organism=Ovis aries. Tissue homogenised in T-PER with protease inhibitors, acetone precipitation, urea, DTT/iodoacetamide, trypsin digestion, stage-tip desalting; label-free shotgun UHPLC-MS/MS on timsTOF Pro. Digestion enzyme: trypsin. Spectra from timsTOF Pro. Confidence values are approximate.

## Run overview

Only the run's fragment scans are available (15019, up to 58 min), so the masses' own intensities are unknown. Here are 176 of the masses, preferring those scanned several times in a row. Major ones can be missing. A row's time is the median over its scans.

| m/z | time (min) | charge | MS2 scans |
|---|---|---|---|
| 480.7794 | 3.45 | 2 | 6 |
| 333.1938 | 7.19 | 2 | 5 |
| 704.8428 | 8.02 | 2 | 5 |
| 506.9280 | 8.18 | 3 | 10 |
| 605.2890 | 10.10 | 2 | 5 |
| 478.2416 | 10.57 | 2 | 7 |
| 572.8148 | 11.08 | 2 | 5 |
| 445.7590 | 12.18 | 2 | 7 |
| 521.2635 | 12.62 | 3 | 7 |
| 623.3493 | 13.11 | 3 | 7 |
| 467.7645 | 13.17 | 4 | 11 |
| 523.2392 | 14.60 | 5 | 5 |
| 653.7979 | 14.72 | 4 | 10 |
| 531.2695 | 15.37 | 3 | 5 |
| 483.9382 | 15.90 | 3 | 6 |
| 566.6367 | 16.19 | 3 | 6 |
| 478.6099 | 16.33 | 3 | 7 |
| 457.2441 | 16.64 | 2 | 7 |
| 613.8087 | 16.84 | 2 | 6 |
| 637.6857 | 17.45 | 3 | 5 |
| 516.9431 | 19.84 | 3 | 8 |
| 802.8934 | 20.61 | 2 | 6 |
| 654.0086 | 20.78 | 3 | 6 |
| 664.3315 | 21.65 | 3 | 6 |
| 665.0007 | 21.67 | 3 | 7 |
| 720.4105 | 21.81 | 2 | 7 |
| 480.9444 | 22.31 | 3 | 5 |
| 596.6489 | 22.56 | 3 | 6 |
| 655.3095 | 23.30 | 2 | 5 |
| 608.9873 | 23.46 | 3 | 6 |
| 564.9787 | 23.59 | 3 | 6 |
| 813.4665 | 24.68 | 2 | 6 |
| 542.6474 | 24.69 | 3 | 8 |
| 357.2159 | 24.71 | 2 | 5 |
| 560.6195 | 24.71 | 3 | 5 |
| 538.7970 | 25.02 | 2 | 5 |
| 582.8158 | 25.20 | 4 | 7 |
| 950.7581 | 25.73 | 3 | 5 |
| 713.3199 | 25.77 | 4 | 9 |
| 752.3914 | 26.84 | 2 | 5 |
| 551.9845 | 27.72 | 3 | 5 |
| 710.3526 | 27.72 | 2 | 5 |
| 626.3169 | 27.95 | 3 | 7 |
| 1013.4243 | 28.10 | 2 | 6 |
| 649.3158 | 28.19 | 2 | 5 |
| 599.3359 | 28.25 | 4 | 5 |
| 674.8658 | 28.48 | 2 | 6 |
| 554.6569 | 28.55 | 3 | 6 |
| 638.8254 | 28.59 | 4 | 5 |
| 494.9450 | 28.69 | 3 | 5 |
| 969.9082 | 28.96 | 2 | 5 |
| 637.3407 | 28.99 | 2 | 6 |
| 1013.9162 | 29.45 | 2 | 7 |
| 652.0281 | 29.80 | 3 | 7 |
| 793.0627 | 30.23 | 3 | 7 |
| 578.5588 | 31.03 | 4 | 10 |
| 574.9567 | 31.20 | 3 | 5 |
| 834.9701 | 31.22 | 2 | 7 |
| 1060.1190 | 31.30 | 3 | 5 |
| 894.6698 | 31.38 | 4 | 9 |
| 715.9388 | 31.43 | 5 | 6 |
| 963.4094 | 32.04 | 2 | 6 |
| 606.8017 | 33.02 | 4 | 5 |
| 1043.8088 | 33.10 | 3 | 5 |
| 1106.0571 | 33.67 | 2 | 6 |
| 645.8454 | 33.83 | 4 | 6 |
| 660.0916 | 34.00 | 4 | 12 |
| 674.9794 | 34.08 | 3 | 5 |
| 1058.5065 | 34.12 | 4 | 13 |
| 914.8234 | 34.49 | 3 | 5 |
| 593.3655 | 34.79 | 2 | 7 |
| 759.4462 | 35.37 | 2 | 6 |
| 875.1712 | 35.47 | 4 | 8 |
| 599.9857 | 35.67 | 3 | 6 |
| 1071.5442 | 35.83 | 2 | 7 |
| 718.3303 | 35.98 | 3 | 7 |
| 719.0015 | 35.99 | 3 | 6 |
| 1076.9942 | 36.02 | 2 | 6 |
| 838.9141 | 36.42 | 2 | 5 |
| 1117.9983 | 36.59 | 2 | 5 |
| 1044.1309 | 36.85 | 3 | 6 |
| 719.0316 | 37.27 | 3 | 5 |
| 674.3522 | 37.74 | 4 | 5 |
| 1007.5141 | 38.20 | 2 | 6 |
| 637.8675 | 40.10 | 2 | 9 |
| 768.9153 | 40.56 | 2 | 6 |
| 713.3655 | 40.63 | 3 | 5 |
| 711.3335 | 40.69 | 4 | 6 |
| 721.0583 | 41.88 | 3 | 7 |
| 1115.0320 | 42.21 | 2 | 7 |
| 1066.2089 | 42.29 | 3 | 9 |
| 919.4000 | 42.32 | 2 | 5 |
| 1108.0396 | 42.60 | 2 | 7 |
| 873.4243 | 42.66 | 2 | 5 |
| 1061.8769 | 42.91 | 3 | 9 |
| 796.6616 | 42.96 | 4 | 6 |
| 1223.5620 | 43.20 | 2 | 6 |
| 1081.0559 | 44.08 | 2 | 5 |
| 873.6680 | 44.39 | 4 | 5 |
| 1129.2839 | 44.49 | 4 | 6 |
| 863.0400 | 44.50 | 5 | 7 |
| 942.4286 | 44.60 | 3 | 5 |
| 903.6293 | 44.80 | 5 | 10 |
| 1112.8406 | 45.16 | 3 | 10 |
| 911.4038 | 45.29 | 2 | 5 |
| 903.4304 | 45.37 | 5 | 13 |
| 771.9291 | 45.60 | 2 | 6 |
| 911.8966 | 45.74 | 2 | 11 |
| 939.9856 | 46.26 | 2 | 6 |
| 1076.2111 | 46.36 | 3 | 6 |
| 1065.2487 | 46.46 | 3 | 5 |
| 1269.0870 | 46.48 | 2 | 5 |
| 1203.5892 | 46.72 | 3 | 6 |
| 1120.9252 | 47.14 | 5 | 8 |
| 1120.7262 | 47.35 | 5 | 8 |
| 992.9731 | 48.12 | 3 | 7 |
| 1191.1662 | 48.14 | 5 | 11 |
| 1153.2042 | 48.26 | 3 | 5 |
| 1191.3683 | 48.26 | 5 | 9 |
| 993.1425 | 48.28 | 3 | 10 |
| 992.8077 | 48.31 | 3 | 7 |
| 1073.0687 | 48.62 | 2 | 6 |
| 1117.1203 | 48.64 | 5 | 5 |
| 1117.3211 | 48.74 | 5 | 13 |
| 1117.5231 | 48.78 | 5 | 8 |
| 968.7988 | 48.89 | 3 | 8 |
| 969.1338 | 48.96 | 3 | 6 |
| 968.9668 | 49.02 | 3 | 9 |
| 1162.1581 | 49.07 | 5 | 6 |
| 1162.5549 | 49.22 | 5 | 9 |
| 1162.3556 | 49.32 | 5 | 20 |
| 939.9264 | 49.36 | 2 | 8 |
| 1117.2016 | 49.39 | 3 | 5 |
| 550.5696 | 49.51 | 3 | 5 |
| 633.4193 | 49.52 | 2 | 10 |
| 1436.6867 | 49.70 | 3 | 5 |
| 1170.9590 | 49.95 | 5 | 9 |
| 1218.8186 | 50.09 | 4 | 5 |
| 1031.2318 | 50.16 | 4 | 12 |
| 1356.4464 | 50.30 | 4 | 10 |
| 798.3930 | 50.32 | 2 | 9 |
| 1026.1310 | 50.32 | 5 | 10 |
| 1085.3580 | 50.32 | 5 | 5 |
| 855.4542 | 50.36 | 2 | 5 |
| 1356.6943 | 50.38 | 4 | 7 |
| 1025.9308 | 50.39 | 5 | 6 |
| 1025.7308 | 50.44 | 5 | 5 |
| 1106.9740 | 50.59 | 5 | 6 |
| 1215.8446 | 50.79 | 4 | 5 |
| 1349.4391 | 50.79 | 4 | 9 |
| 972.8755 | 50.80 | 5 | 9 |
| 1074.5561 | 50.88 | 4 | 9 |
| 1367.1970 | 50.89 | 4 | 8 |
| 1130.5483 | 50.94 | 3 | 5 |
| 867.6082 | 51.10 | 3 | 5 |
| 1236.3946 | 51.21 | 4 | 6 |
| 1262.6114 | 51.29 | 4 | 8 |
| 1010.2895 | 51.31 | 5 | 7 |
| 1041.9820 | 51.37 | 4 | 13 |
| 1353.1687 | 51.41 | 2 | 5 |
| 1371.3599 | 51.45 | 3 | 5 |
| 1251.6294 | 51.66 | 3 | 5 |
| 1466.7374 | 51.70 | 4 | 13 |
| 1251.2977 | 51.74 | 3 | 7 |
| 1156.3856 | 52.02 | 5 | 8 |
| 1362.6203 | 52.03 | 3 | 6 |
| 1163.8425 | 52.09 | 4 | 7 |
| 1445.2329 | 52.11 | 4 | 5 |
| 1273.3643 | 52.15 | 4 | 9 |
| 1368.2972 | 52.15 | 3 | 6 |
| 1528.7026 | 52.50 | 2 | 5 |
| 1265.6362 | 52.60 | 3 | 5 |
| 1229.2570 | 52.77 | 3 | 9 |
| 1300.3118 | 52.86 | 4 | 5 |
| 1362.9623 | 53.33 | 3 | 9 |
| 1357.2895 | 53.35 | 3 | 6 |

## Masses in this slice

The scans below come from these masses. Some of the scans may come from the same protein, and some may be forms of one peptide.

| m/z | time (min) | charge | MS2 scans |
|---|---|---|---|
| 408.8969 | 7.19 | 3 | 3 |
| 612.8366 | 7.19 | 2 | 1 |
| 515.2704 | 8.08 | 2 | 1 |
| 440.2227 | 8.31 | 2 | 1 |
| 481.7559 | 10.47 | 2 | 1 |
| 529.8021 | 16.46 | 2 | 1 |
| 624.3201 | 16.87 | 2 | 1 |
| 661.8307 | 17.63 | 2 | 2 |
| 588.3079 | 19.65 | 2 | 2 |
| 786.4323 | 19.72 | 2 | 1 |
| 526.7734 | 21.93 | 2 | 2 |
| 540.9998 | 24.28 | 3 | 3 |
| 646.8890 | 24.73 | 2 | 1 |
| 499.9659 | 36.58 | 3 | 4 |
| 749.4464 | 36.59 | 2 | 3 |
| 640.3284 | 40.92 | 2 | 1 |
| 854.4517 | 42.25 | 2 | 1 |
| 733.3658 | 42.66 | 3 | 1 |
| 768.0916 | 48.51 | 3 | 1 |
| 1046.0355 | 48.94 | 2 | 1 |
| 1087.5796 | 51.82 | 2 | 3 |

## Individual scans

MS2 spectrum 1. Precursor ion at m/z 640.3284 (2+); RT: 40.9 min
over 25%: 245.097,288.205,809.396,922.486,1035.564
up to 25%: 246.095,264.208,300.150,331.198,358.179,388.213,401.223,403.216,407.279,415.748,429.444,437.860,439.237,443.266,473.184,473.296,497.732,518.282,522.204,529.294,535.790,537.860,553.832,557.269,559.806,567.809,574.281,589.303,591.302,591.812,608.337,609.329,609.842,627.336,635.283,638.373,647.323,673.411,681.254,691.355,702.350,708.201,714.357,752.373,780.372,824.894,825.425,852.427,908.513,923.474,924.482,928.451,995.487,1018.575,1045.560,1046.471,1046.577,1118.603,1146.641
Ion assignments:
m/z 288.205: y2+
m/z 589.303: y4+
m/z 752.373: y5+
m/z 809.396: y6+
m/z 922.486: y7+
m/z 1035.564: y8+
m/z 518.282: y8++
m/z 591.812: y9++
m/z 245.097: b2+
m/z 358.179: b3+
m/z 691.355: b6+
m/z 1118.603: y9-CH4SO+
m/z 559.806: y9-CH4SO++
Candidate: PM[Oxidation]ILGYWDIR
Estimated probability: 99%

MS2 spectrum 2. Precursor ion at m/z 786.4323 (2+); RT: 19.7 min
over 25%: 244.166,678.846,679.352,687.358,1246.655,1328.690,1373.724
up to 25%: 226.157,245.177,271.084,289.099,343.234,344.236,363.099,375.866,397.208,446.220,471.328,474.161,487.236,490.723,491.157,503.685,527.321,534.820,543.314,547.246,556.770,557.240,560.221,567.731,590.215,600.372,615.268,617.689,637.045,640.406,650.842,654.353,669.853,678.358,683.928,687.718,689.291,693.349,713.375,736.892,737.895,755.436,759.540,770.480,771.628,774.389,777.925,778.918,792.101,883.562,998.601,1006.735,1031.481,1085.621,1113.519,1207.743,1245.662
Ion assignments:
m/z 244.166: y2+
m/z 343.234: y3+
m/z 471.328: y4+
m/z 600.372: y5+
m/z 770.480: y7+
m/z 883.562: y8+
m/z 998.601: y9+
m/z 1085.621: y10+
m/z 543.314: y10++
m/z 1245.662: y11+
m/z 1373.724: y12+
m/z 687.358: y12++
m/z 736.892: y13++
m/z 487.236: b4+
m/z 689.291: b6+
m/z 1328.690: b12+
m/z 713.375: b13++
m/z 226.157: y2-H2O+
m/z 678.358: y12-H2O++
m/z 678.846: y12-NH3++
m/z 557.240: b5-NH3+
m/z 289.099: internal QC[Carbamidomethyl]
m/z 363.099: internal C[Carbamidomethyl]SD
m/z 491.157: internal QC[Carbamidomethyl]SD
m/z 679.352: y12-NH3++ M+1
m/z 1246.655: y11+ M+1
Candidate: VVQC[Carbamidomethyl]SDLGLEKVPK
Estimated probability: 99%

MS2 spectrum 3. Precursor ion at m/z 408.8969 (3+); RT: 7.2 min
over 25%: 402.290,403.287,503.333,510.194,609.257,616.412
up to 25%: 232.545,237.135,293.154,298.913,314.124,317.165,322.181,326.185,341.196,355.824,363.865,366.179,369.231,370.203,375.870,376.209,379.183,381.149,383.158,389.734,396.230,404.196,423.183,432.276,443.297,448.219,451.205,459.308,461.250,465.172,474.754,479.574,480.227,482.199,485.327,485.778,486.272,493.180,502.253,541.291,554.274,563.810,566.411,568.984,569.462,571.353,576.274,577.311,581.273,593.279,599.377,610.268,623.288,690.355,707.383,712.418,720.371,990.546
Ion assignments:
m/z 402.290: y3+
m/z 503.333: y4+
m/z 616.412: y5+
m/z 237.135: b2+
m/z 366.179: b3+
m/z 480.227: b4+
m/z 609.257: b5+
m/z 485.327: y4-H2O+
m/z 599.377: y5-NH3+
m/z 485.778: y8-H2O++
m/z 486.272: y8-NH3++
m/z 581.273: a5+
m/z 510.194: internal HENE
Candidate: VHENEITKVR
Estimated probability: 99%

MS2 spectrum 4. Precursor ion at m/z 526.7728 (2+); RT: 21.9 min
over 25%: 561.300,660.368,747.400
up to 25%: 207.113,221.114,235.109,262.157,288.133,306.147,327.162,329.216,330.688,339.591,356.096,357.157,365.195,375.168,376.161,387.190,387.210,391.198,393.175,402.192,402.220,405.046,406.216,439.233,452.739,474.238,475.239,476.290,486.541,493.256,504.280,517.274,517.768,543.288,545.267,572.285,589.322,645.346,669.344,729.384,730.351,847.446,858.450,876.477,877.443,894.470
Ion assignments:
m/z 391.198: y3+
m/z 504.280: y4+
m/z 561.300: y5+
m/z 660.368: y6+
m/z 330.688: y6++
m/z 747.400: y7+
m/z 894.470: y8+
m/z 306.147: b3+
m/z 393.175: b4+
m/z 543.288: y5-H2O+
m/z 729.384: y7-H2O+
m/z 365.195: y7-H2O++
m/z 877.443: y8-NH3+
m/z 288.133: b3-H2O+
m/z 375.168: b4-H2O+
m/z 474.238: b5-H2O+
m/z 517.768: precursor-H2O++
m/z 207.113: internal FS-CO
m/z 235.109: internal FS
m/z 387.190: internal GLES
Candidate: SAFSVGLESR
Estimated probability: 99%

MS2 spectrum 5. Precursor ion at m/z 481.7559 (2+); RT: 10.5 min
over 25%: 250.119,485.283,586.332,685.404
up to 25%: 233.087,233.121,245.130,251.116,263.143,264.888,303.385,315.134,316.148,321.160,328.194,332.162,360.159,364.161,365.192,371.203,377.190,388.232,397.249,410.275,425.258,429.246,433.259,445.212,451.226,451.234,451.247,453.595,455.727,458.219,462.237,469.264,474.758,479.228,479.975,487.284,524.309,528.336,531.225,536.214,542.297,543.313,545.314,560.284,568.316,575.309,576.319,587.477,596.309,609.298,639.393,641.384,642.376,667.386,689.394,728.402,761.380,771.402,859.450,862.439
Ion assignments:
m/z 388.232: y3+
m/z 485.283: y4+
m/z 586.332: y5+
m/z 685.404: y6+
m/z 371.203: y3-NH3+
m/z 568.316: y5-H2O+
m/z 667.386: y6-H2O+
m/z 360.159: b3-NH3+
m/z 250.119: a2+
Candidate: NYVTPVNR
Estimated probability: 99%

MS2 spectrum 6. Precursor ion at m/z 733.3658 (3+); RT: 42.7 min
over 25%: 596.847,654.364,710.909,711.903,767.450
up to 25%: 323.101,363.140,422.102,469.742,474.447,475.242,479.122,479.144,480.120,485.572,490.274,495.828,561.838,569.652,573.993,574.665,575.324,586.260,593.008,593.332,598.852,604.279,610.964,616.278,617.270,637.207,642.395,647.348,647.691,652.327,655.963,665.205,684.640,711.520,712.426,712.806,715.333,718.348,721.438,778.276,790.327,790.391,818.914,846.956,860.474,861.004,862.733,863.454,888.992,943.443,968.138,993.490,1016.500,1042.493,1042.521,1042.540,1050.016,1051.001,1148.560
Ion assignments:
m/z 642.395: y6+
m/z 596.847: y11++
m/z 654.364: y12++
m/z 710.909: y13++
m/z 767.450: y14++
m/z 860.474: y15++
m/z 888.992: y16++
m/z 422.102: b3+
m/z 479.122: b4+
m/z 665.205: b5+
m/z 778.276: b6+
m/z 637.207: a5+
Candidate: C[Pyro-carbamidomethyl]DYGWLLDASVRHPVTVAR
Estimated probability: 40%

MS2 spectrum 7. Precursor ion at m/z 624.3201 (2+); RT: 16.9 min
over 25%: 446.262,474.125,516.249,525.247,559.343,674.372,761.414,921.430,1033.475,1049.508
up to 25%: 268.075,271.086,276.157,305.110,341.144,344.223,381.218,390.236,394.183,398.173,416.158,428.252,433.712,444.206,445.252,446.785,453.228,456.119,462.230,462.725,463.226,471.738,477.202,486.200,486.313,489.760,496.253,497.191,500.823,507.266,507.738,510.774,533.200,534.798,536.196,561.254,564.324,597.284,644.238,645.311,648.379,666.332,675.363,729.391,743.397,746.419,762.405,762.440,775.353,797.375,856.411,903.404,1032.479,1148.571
Relative to scan 2, this peptide measures about 324.22 Da lighter. Moved by the same mass: that scan's y7+ to 446.262 (y4+ here), y8+ to 559.343 (y5+ here), y9+ to 674.372 (y6+ here), y10+ to 761.414 (y7+ here), y11+ to 921.430 (y8+ here).
Ion assignments:
m/z 276.157: y2+
m/z 446.262: y4+
m/z 559.343: y5+
m/z 674.372: y6+
m/z 761.414: y7+
m/z 921.430: y8+
m/z 1049.508: y9+
m/z 525.247: y9++
m/z 1148.571: y10+
m/z 428.252: y4-H2O+
m/z 743.397: y7-H2O+
m/z 1032.479: y9-NH3+
m/z 516.249: y9-H2O++
Candidate: VVQC[Carbamidomethyl]SDLGLEK
Estimated probability: 99%

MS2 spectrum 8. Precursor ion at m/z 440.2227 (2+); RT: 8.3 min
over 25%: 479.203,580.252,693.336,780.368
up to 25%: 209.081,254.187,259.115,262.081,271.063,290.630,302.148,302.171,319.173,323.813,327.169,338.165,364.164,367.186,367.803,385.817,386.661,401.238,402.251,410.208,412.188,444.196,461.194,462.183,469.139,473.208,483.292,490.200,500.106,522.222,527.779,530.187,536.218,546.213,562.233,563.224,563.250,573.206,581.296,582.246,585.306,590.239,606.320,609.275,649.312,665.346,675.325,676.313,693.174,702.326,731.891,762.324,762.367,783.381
Ion assignments: -
Candidate: unknown

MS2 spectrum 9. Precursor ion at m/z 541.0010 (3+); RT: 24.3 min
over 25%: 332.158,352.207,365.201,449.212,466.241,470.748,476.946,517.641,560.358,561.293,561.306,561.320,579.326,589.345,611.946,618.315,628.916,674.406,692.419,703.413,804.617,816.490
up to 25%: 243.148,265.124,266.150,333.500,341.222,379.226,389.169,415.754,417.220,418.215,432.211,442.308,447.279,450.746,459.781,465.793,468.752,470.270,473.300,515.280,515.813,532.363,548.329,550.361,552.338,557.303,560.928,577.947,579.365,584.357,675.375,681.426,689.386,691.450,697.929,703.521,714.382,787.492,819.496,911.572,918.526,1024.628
Ion assignments:
m/z 703.413: y6+
m/z 352.207: y6++
m/z 816.490: y7+
m/z 466.241: b4+
m/z 579.326: b5+
m/z 692.419: b6+
m/z 911.572: y8-H2O+
m/z 449.212: b4-NH3+
m/z 561.320: b5-H2O+
m/z 674.406: b6-H2O+
m/z 675.375: b6-NH3+
m/z 787.492: b7-H2O+
m/z 470.270: internal INNK
Candidate: NLHTLILINNKISK
Estimated probability: 90%

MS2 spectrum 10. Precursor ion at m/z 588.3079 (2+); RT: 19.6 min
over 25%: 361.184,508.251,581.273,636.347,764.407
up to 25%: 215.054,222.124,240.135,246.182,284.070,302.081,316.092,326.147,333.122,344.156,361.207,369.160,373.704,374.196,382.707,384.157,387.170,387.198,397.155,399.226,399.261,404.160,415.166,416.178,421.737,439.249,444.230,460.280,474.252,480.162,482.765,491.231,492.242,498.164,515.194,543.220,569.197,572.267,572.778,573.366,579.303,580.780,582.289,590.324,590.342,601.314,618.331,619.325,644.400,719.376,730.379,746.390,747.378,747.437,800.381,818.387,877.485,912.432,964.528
Ion assignments:
m/z 246.182: y2+
m/z 361.207: y3+
m/z 460.280: y4+
m/z 573.366: y5+
m/z 644.400: y6+
m/z 384.157: b4-NH3+
m/z 515.194: b5-NH3+
m/z 912.432: b9-H2O+
m/z 579.303: precursor-H2O++
Candidate: QASNMAIVDVK
Estimated probability: 90%

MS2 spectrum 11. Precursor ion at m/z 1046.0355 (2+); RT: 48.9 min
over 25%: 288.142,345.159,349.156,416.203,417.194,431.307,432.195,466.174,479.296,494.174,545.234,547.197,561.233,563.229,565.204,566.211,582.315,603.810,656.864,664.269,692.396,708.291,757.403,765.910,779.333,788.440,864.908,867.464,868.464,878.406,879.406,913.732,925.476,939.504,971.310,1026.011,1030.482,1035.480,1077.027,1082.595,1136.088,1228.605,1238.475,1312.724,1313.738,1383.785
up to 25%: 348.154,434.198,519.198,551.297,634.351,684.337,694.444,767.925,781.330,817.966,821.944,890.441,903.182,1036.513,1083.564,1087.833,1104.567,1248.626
Ion assignments:
m/z 432.195: y4+
m/z 561.233: y5+
m/z 708.291: y6+
m/z 779.333: y7+
m/z 878.406: y8+
m/z 1104.567: y10+
m/z 1248.626: y12+
m/z 345.159: b3+
m/z 416.203: b4+
m/z 545.234: b5+
m/z 1312.724: b13+
m/z 656.864: b13++
m/z 1383.785: b14+
m/z 692.396: b14++
m/z 765.910: b15++
m/z 1083.564: b11-NH3+
m/z 757.403: b15-NH3++
m/z 821.944: b16-NH3++
m/z 348.154: internal AFE
m/z 879.406: y8+ M+1
m/z 1313.738: b13+ M+1
Candidate: AC[Carbamidomethyl]IAEKLGGSLIVAFEGC[Carbamidomethyl]PV
Estimated probability: 99%

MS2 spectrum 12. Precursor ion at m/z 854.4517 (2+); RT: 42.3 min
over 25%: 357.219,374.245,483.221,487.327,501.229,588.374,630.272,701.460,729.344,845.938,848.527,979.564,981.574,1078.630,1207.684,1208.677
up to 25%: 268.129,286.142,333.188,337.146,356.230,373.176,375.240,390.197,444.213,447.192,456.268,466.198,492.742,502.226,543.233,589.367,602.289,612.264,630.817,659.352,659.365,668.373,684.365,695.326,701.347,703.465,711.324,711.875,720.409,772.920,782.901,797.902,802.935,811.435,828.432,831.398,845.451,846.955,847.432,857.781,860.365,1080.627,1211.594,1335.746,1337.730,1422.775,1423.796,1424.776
Ion assignments:
m/z 374.245: y3+
m/z 487.327: y4+
m/z 588.374: y5+
m/z 701.460: y6+
m/z 848.527: y7+
m/z 979.564: y8+
m/z 1078.630: y9+
m/z 1207.684: y10+
m/z 1335.746: y11+
m/z 668.373: y11++
m/z 1422.775: y12+
m/z 711.875: y12++
m/z 286.142: b3+
m/z 373.176: b4+
m/z 501.229: b5+
m/z 630.272: b6+
m/z 729.344: b7+
m/z 860.365: b8+
m/z 356.230: y3-H2O+
m/z 357.219: y3-NH3+
m/z 659.365: y11-H2O++
m/z 268.129: b3-H2O+
m/z 483.221: b5-H2O+
m/z 612.264: b6-H2O+
m/z 711.324: b7-H2O+
m/z 701.347: a7+
m/z 845.451: precursor-H2O++
m/z 845.938: precursor-NH3++
m/z 444.213: internal SQEV
m/z 1208.677: y10+ M+1
Candidate: SPTSQEVMFLTIQVK
Estimated probability: 99%

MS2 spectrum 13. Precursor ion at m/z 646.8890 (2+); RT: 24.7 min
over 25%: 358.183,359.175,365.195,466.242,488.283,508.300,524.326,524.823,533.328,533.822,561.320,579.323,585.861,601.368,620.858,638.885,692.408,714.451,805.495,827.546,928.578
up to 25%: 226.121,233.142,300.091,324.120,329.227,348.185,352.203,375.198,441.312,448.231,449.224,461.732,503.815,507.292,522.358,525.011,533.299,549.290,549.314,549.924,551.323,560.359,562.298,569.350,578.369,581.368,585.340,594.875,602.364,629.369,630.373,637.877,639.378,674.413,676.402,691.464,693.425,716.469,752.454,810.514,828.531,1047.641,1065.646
Against scan 9, this peptide measures about 328.22 Da lighter. Shared peaks include that scan's b4+, b5+ and b6+. Shifted by that mass: that scan's y6+ to 375.198 (y3+ here), y7+ to 488.283 (y4+ here).
Ion assignments:
m/z 375.198: y3+
m/z 488.283: y4+
m/z 601.368: y5+
m/z 714.451: y6+
m/z 827.546: y7+
m/z 928.578: y8+
m/z 1065.646: y9+
m/z 533.328: y9++
m/z 365.195: b3+
m/z 466.242: b4+
m/z 579.323: b5+
m/z 692.408: b6+
m/z 805.495: b7+
m/z 810.514: y7-NH3+
m/z 1047.641: y9-H2O+
m/z 524.326: y9-H2O++
m/z 448.231: b4-H2O+
m/z 561.320: b5-H2O+
m/z 562.298: b5-NH3+
m/z 508.300: b9-NH3++
m/z 637.877: precursor-H2O++
m/z 524.823: y9-H2O++ M+1
Candidate: NLHTLILINNK
Estimated probability: 99%

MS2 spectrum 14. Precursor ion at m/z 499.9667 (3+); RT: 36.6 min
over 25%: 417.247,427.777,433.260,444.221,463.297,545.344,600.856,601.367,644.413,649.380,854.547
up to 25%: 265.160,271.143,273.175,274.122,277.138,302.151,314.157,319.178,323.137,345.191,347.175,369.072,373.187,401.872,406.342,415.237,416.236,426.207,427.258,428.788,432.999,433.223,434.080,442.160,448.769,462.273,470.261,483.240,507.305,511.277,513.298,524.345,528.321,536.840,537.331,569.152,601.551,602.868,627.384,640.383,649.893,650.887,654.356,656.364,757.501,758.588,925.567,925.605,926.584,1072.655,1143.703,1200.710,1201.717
Ion assignments:
m/z 417.247: y3+
m/z 545.344: y4+
m/z 273.175: y4++
m/z 644.413: y5+
m/z 757.501: y6+
m/z 854.547: y7+
m/z 427.777: y7++
m/z 463.297: y8++
m/z 1072.655: y9+
m/z 1143.703: y10+
m/z 1200.710: y11+
m/z 600.856: y11++
m/z 649.380: y12++
m/z 433.260: y12+++
m/z 462.273: y13+++
m/z 528.321: y4-NH3+
m/z 627.384: y5-NH3+
m/z 640.383: y12-H2O++
m/z 347.175: internal GAFA
m/z 373.187: internal PGAF
m/z 1201.717: y11+ M+1
Candidate: ISPGAFAPLVKLER
Estimated probability: 99%

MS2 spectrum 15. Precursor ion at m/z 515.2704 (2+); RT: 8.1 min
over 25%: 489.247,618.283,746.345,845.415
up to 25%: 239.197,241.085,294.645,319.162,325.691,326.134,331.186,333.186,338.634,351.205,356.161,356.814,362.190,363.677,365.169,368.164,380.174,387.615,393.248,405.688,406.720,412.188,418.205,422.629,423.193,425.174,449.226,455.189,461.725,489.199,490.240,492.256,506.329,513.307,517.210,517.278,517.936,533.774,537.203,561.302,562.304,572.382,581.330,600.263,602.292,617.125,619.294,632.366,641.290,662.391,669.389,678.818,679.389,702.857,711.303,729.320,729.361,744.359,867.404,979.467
Ion assignments:
m/z 489.247: y4+
m/z 618.283: y5+
m/z 746.345: y6+
m/z 845.415: y7+
m/z 600.263: y5-H2O+
m/z 729.320: y6-NH3+
Candidate: ALVQEQGER
Estimated probability: 99%

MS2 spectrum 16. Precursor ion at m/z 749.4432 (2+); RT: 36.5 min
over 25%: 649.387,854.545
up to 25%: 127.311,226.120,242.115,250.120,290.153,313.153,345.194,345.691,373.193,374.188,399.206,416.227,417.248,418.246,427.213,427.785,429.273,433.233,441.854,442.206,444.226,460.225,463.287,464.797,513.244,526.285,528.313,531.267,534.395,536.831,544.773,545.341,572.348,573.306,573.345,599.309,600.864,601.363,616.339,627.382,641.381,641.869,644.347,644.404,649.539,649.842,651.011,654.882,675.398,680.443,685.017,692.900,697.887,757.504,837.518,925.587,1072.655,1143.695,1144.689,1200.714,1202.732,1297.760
The same neutral mass as scan 14, in a different charge state and at about the same time. Shared peaks include that scan's y7+, y7++, y8++, y9+, y10+, y11+, y11++ and y12++.
Ion assignments:
m/z 417.248: y3+
m/z 545.341: y4+
m/z 644.404: y5+
m/z 757.504: y6+
m/z 854.545: y7+
m/z 427.785: y7++
m/z 925.587: y8+
m/z 463.287: y8++
m/z 1072.655: y9+
m/z 536.831: y9++
m/z 1143.695: y10+
m/z 572.348: y10++
m/z 1200.714: y11+
m/z 600.864: y11++
m/z 1297.760: y12+
m/z 649.387: y12++
m/z 692.900: y13++
m/z 573.306: b6+
m/z 644.347: b7+
m/z 528.313: y4-NH3+
m/z 627.382: y5-NH3+
m/z 837.518: y7-NH3+
m/z 226.120: internal PGA
m/z 242.115: internal SPG
m/z 290.153: internal AFA
m/z 313.153: internal SPGA
m/z 444.226: internal PGAFA
m/z 1144.689: y10+ M+1
Candidate: ISPGAFAPLVKLER
Estimated probability: 99%

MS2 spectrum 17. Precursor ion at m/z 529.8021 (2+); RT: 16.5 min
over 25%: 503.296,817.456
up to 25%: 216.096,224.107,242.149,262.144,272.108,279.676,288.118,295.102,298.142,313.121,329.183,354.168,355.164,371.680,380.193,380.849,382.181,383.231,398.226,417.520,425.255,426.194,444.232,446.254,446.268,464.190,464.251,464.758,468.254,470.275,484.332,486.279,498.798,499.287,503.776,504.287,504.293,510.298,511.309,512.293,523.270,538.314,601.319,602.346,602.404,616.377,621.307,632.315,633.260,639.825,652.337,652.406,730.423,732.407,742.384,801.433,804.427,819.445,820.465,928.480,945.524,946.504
Ion assignments:
m/z 446.268: y4+
m/z 503.296: y5+
m/z 616.377: y6+
m/z 730.423: y7+
m/z 817.456: y8+
m/z 945.524: y9+
m/z 242.149: b2+
m/z 329.183: b3+
m/z 928.480: y9-NH3+
m/z 464.251: y9-H2O++
m/z 426.194: b4-NH3+
m/z 216.096: internal QS
Candidate: IQSNLGALSR
Estimated probability: 99%

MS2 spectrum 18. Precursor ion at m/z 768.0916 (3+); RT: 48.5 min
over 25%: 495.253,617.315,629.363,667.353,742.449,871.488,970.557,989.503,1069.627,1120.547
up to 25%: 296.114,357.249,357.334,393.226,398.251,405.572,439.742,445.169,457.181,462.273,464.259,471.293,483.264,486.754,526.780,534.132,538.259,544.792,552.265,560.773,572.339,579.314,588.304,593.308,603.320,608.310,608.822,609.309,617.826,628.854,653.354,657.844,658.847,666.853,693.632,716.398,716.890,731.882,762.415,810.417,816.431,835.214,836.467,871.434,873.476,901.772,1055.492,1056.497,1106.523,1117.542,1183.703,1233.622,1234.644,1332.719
Ion assignments:
m/z 357.249: y3+
m/z 471.293: y4+
m/z 572.339: y5+
m/z 629.363: y6+
m/z 742.449: y7+
m/z 871.488: y8+
m/z 970.557: y9+
m/z 1069.627: y10+
m/z 462.273: b4+
m/z 989.503: b9+
m/z 495.253: b9++
m/z 1120.547: b10+
m/z 560.773: b10++
m/z 1233.622: b11+
m/z 617.315: b11++
m/z 1332.719: b12+
m/z 666.853: b12++
m/z 716.398: b13++
m/z 552.265: b10-NH3++
m/z 608.310: b11-H2O++
m/z 657.844: b12-H2O++
m/z 762.415: precursor-NH3+++
m/z 667.353: b12++ M+1
Candidate: KSVFN[Deamidated]GLNQMIVVELGTNPLK
Estimated probability: 70%
Lower-ranked matches: KSVFNGLN[Deamidated]QMIVVELGTNPLK (prob. 15%); KSVFNGLNQ[Deamidated]MIVVELGTNPLK (prob. 10%)

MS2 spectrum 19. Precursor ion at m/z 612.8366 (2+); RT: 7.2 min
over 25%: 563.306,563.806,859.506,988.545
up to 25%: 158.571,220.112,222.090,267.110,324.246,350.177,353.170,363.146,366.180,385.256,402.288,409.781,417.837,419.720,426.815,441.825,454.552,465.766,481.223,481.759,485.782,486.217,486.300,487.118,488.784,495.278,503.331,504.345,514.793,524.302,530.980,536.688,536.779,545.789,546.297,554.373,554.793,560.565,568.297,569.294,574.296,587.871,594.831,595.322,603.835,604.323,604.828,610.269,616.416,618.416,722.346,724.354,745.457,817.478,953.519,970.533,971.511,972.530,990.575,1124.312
Same neutral mass as scan 3, in a different charge state and at about the same time. Recurring here: that scan's b3+, y3+, y4+ and y5+.
Ion assignments:
m/z 402.288: y3+
m/z 503.331: y4+
m/z 616.416: y5+
m/z 745.457: y6+
m/z 859.506: y7+
m/z 988.545: y8+
m/z 563.306: y9++
m/z 366.180: b3+
m/z 722.346: b6+
m/z 385.256: y3-NH3+
m/z 486.300: y4-NH3+
m/z 970.533: y8-H2O+
m/z 971.511: y8-NH3+
m/z 554.793: y9-NH3++
m/z 353.170: b6-NH3++
m/z 603.835: precursor-H2O++
m/z 604.323: precursor-NH3++
m/z 267.110: internal HE
m/z 486.217: internal ENEI
m/z 563.806: y9++ M+1
Candidate: VHENEITKVR
Estimated probability: 99%

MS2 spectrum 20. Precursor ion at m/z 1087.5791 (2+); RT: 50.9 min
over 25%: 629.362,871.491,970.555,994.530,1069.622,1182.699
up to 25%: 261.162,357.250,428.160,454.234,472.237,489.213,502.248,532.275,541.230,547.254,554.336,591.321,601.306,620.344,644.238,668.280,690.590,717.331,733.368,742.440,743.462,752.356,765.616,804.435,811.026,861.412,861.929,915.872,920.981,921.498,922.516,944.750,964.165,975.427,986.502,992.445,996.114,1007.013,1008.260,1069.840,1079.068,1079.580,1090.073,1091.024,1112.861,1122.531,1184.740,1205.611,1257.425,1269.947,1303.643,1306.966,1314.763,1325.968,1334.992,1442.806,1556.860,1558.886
Ion assignments:
m/z 357.250: y3+
m/z 629.362: y6+
m/z 742.440: y7+
m/z 871.491: y8+
m/z 970.555: y9+
m/z 1069.622: y10+
m/z 1182.699: y11+
m/z 920.981: y17++
m/z 994.530: y18++
m/z 861.412: b8+
m/z 992.445: b9+
m/z 554.336: y5-H2O+
m/z 601.306: b6-H2O+
m/z 975.427: b9-NH3+
m/z 1079.068: precursor-NH3++
Candidate: SVFN[Deamidated]GLNQMIVVELGTNPLK
Estimated probability: 50%
Lower-ranked matches: SVFNGLN[Deamidated]QMIVVELGTNPLK (prob. 25%); SVFNGLNQ[Deamidated]MIVVELGTNPLK (prob. 20%)

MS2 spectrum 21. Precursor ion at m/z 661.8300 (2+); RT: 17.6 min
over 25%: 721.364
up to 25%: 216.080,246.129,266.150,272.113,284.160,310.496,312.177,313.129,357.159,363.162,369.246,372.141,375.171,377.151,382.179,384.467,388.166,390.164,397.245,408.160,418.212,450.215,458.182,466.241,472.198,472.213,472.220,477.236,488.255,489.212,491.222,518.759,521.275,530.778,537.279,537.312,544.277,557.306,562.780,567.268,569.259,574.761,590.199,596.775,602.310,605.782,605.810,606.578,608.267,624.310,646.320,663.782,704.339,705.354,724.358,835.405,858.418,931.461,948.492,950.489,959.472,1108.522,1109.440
Ion assignments:
m/z 466.241: y3+
m/z 537.279: y4+
m/z 624.310: y5+
m/z 721.364: y6+
m/z 835.405: y7+
m/z 418.212: y7++
m/z 948.492: y8+
m/z 1108.522: y9+
m/z 375.171: b3+
m/z 488.255: b4+
m/z 704.339: y6-NH3+
m/z 931.461: y8-NH3+
m/z 596.775: y10-NH3++
m/z 357.159: b3-H2O+
m/z 388.166: internal C[Carbamidomethyl]LN
m/z 489.212: internal TC[Carbamidomethyl]LN
Candidate: ITC[Carbamidomethyl]LNPSAYQR
Estimated probability: 99%

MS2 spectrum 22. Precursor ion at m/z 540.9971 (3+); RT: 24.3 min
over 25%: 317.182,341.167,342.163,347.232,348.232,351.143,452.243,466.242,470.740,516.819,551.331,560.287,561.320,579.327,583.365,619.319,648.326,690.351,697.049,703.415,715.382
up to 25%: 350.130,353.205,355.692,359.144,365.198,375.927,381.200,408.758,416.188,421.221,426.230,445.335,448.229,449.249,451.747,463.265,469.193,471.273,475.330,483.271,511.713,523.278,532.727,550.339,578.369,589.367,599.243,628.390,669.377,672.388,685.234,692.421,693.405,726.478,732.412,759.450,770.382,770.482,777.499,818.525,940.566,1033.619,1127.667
The same precursor as scan 9 and at about the same time. Shared peaks include scan 9's b4+, b5+, b6+ and y6+.
Ion assignments:
m/z 347.232: y3+
m/z 475.330: y4+
m/z 589.367: y5+
m/z 703.415: y6+
m/z 408.758: y7++
m/z 578.369: y10++
m/z 365.198: b3+
m/z 466.242: b4+
m/z 579.327: b5+
m/z 692.421: b6+
m/z 516.819: b9++
m/z 448.229: b4-H2O+
m/z 561.320: b5-H2O+
m/z 551.331: a5+
Candidate: NLHTLILINNKISK
Estimated probability: 99%

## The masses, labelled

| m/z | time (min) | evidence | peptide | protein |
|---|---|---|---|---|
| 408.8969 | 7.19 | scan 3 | VHENEITKVR | DCN |
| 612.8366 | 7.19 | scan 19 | VHENEITKVR | DCN |
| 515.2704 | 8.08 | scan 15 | ALVQEQGER | CORO1B |
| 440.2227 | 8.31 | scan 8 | unknown | - |
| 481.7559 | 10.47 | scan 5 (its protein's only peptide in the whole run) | NYVTPVNR | Uncharacterized protein (A0AC11E4X0) (rests on one peptide) |
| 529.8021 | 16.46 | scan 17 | IQSNLGALSR | Caveolae-associated protein 3 (A0A835ZTF3) |
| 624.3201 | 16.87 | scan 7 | VVQC[Carbamidomethyl]SDLGLEK | DCN |
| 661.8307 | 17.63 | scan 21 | ITC[Carbamidomethyl]LNPSAYQR | VCAN |
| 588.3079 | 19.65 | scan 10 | QASNMAIVDVK | Alpha-2-macroglobulin (A0A836D4P6) |
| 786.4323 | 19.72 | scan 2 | VVQC[Carbamidomethyl]SDLGLEKVPK | DCN |
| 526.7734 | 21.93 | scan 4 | SAFSVGLESR | ADIPOQ |
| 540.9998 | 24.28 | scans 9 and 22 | NLHTLILINNKISK | DCN |
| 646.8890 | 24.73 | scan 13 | NLHTLILINNK | DCN |
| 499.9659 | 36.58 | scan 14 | ISPGAFAPLVKLER | DCN |
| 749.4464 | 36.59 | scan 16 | ISPGAFAPLVKLER | DCN |
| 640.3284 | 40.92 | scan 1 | PM[Oxidation]ILGYWDIR | Uncharacterized protein (A0AC11B8Z4) |
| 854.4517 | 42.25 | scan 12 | SPTSQEVMFLTIQVK | Alpha-2-macroglobulin (A0A836D4P6) |
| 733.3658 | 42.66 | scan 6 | C[Pyro-carbamidomethyl]DYGWLLDASVRHPVTVAR (only a guess) | VCAN, if the peptide is right |
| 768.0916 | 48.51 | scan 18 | KSVFN[Deamidated]GLNQMIVVELGTNPLK (site uncertain) | DCN |
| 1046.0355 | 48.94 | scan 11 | AC[Carbamidomethyl]IAEKLGGSLIVAFEGC[Carbamidomethyl]PV | DSTN |
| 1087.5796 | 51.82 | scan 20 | SVFN[Deamidated]GLNQMIVVELGTNPLK (site uncertain) | DCN |

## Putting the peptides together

- Scans 2, 3, 7, 9, 13, 14, 16, 18, 19, 20 and 22: 8 peptides of Decorin (DCN, Q9TTE2). These scans cover residues 65-78, 107-134 and 158-188 of its 360 residues.
- Scans 10 and 12: 2 peptides of Alpha-2-macroglobulin (JEQ12_014972, A0A836D4P6). These scans cover residues 94-108 and 1382-1392 of its 1693 residues.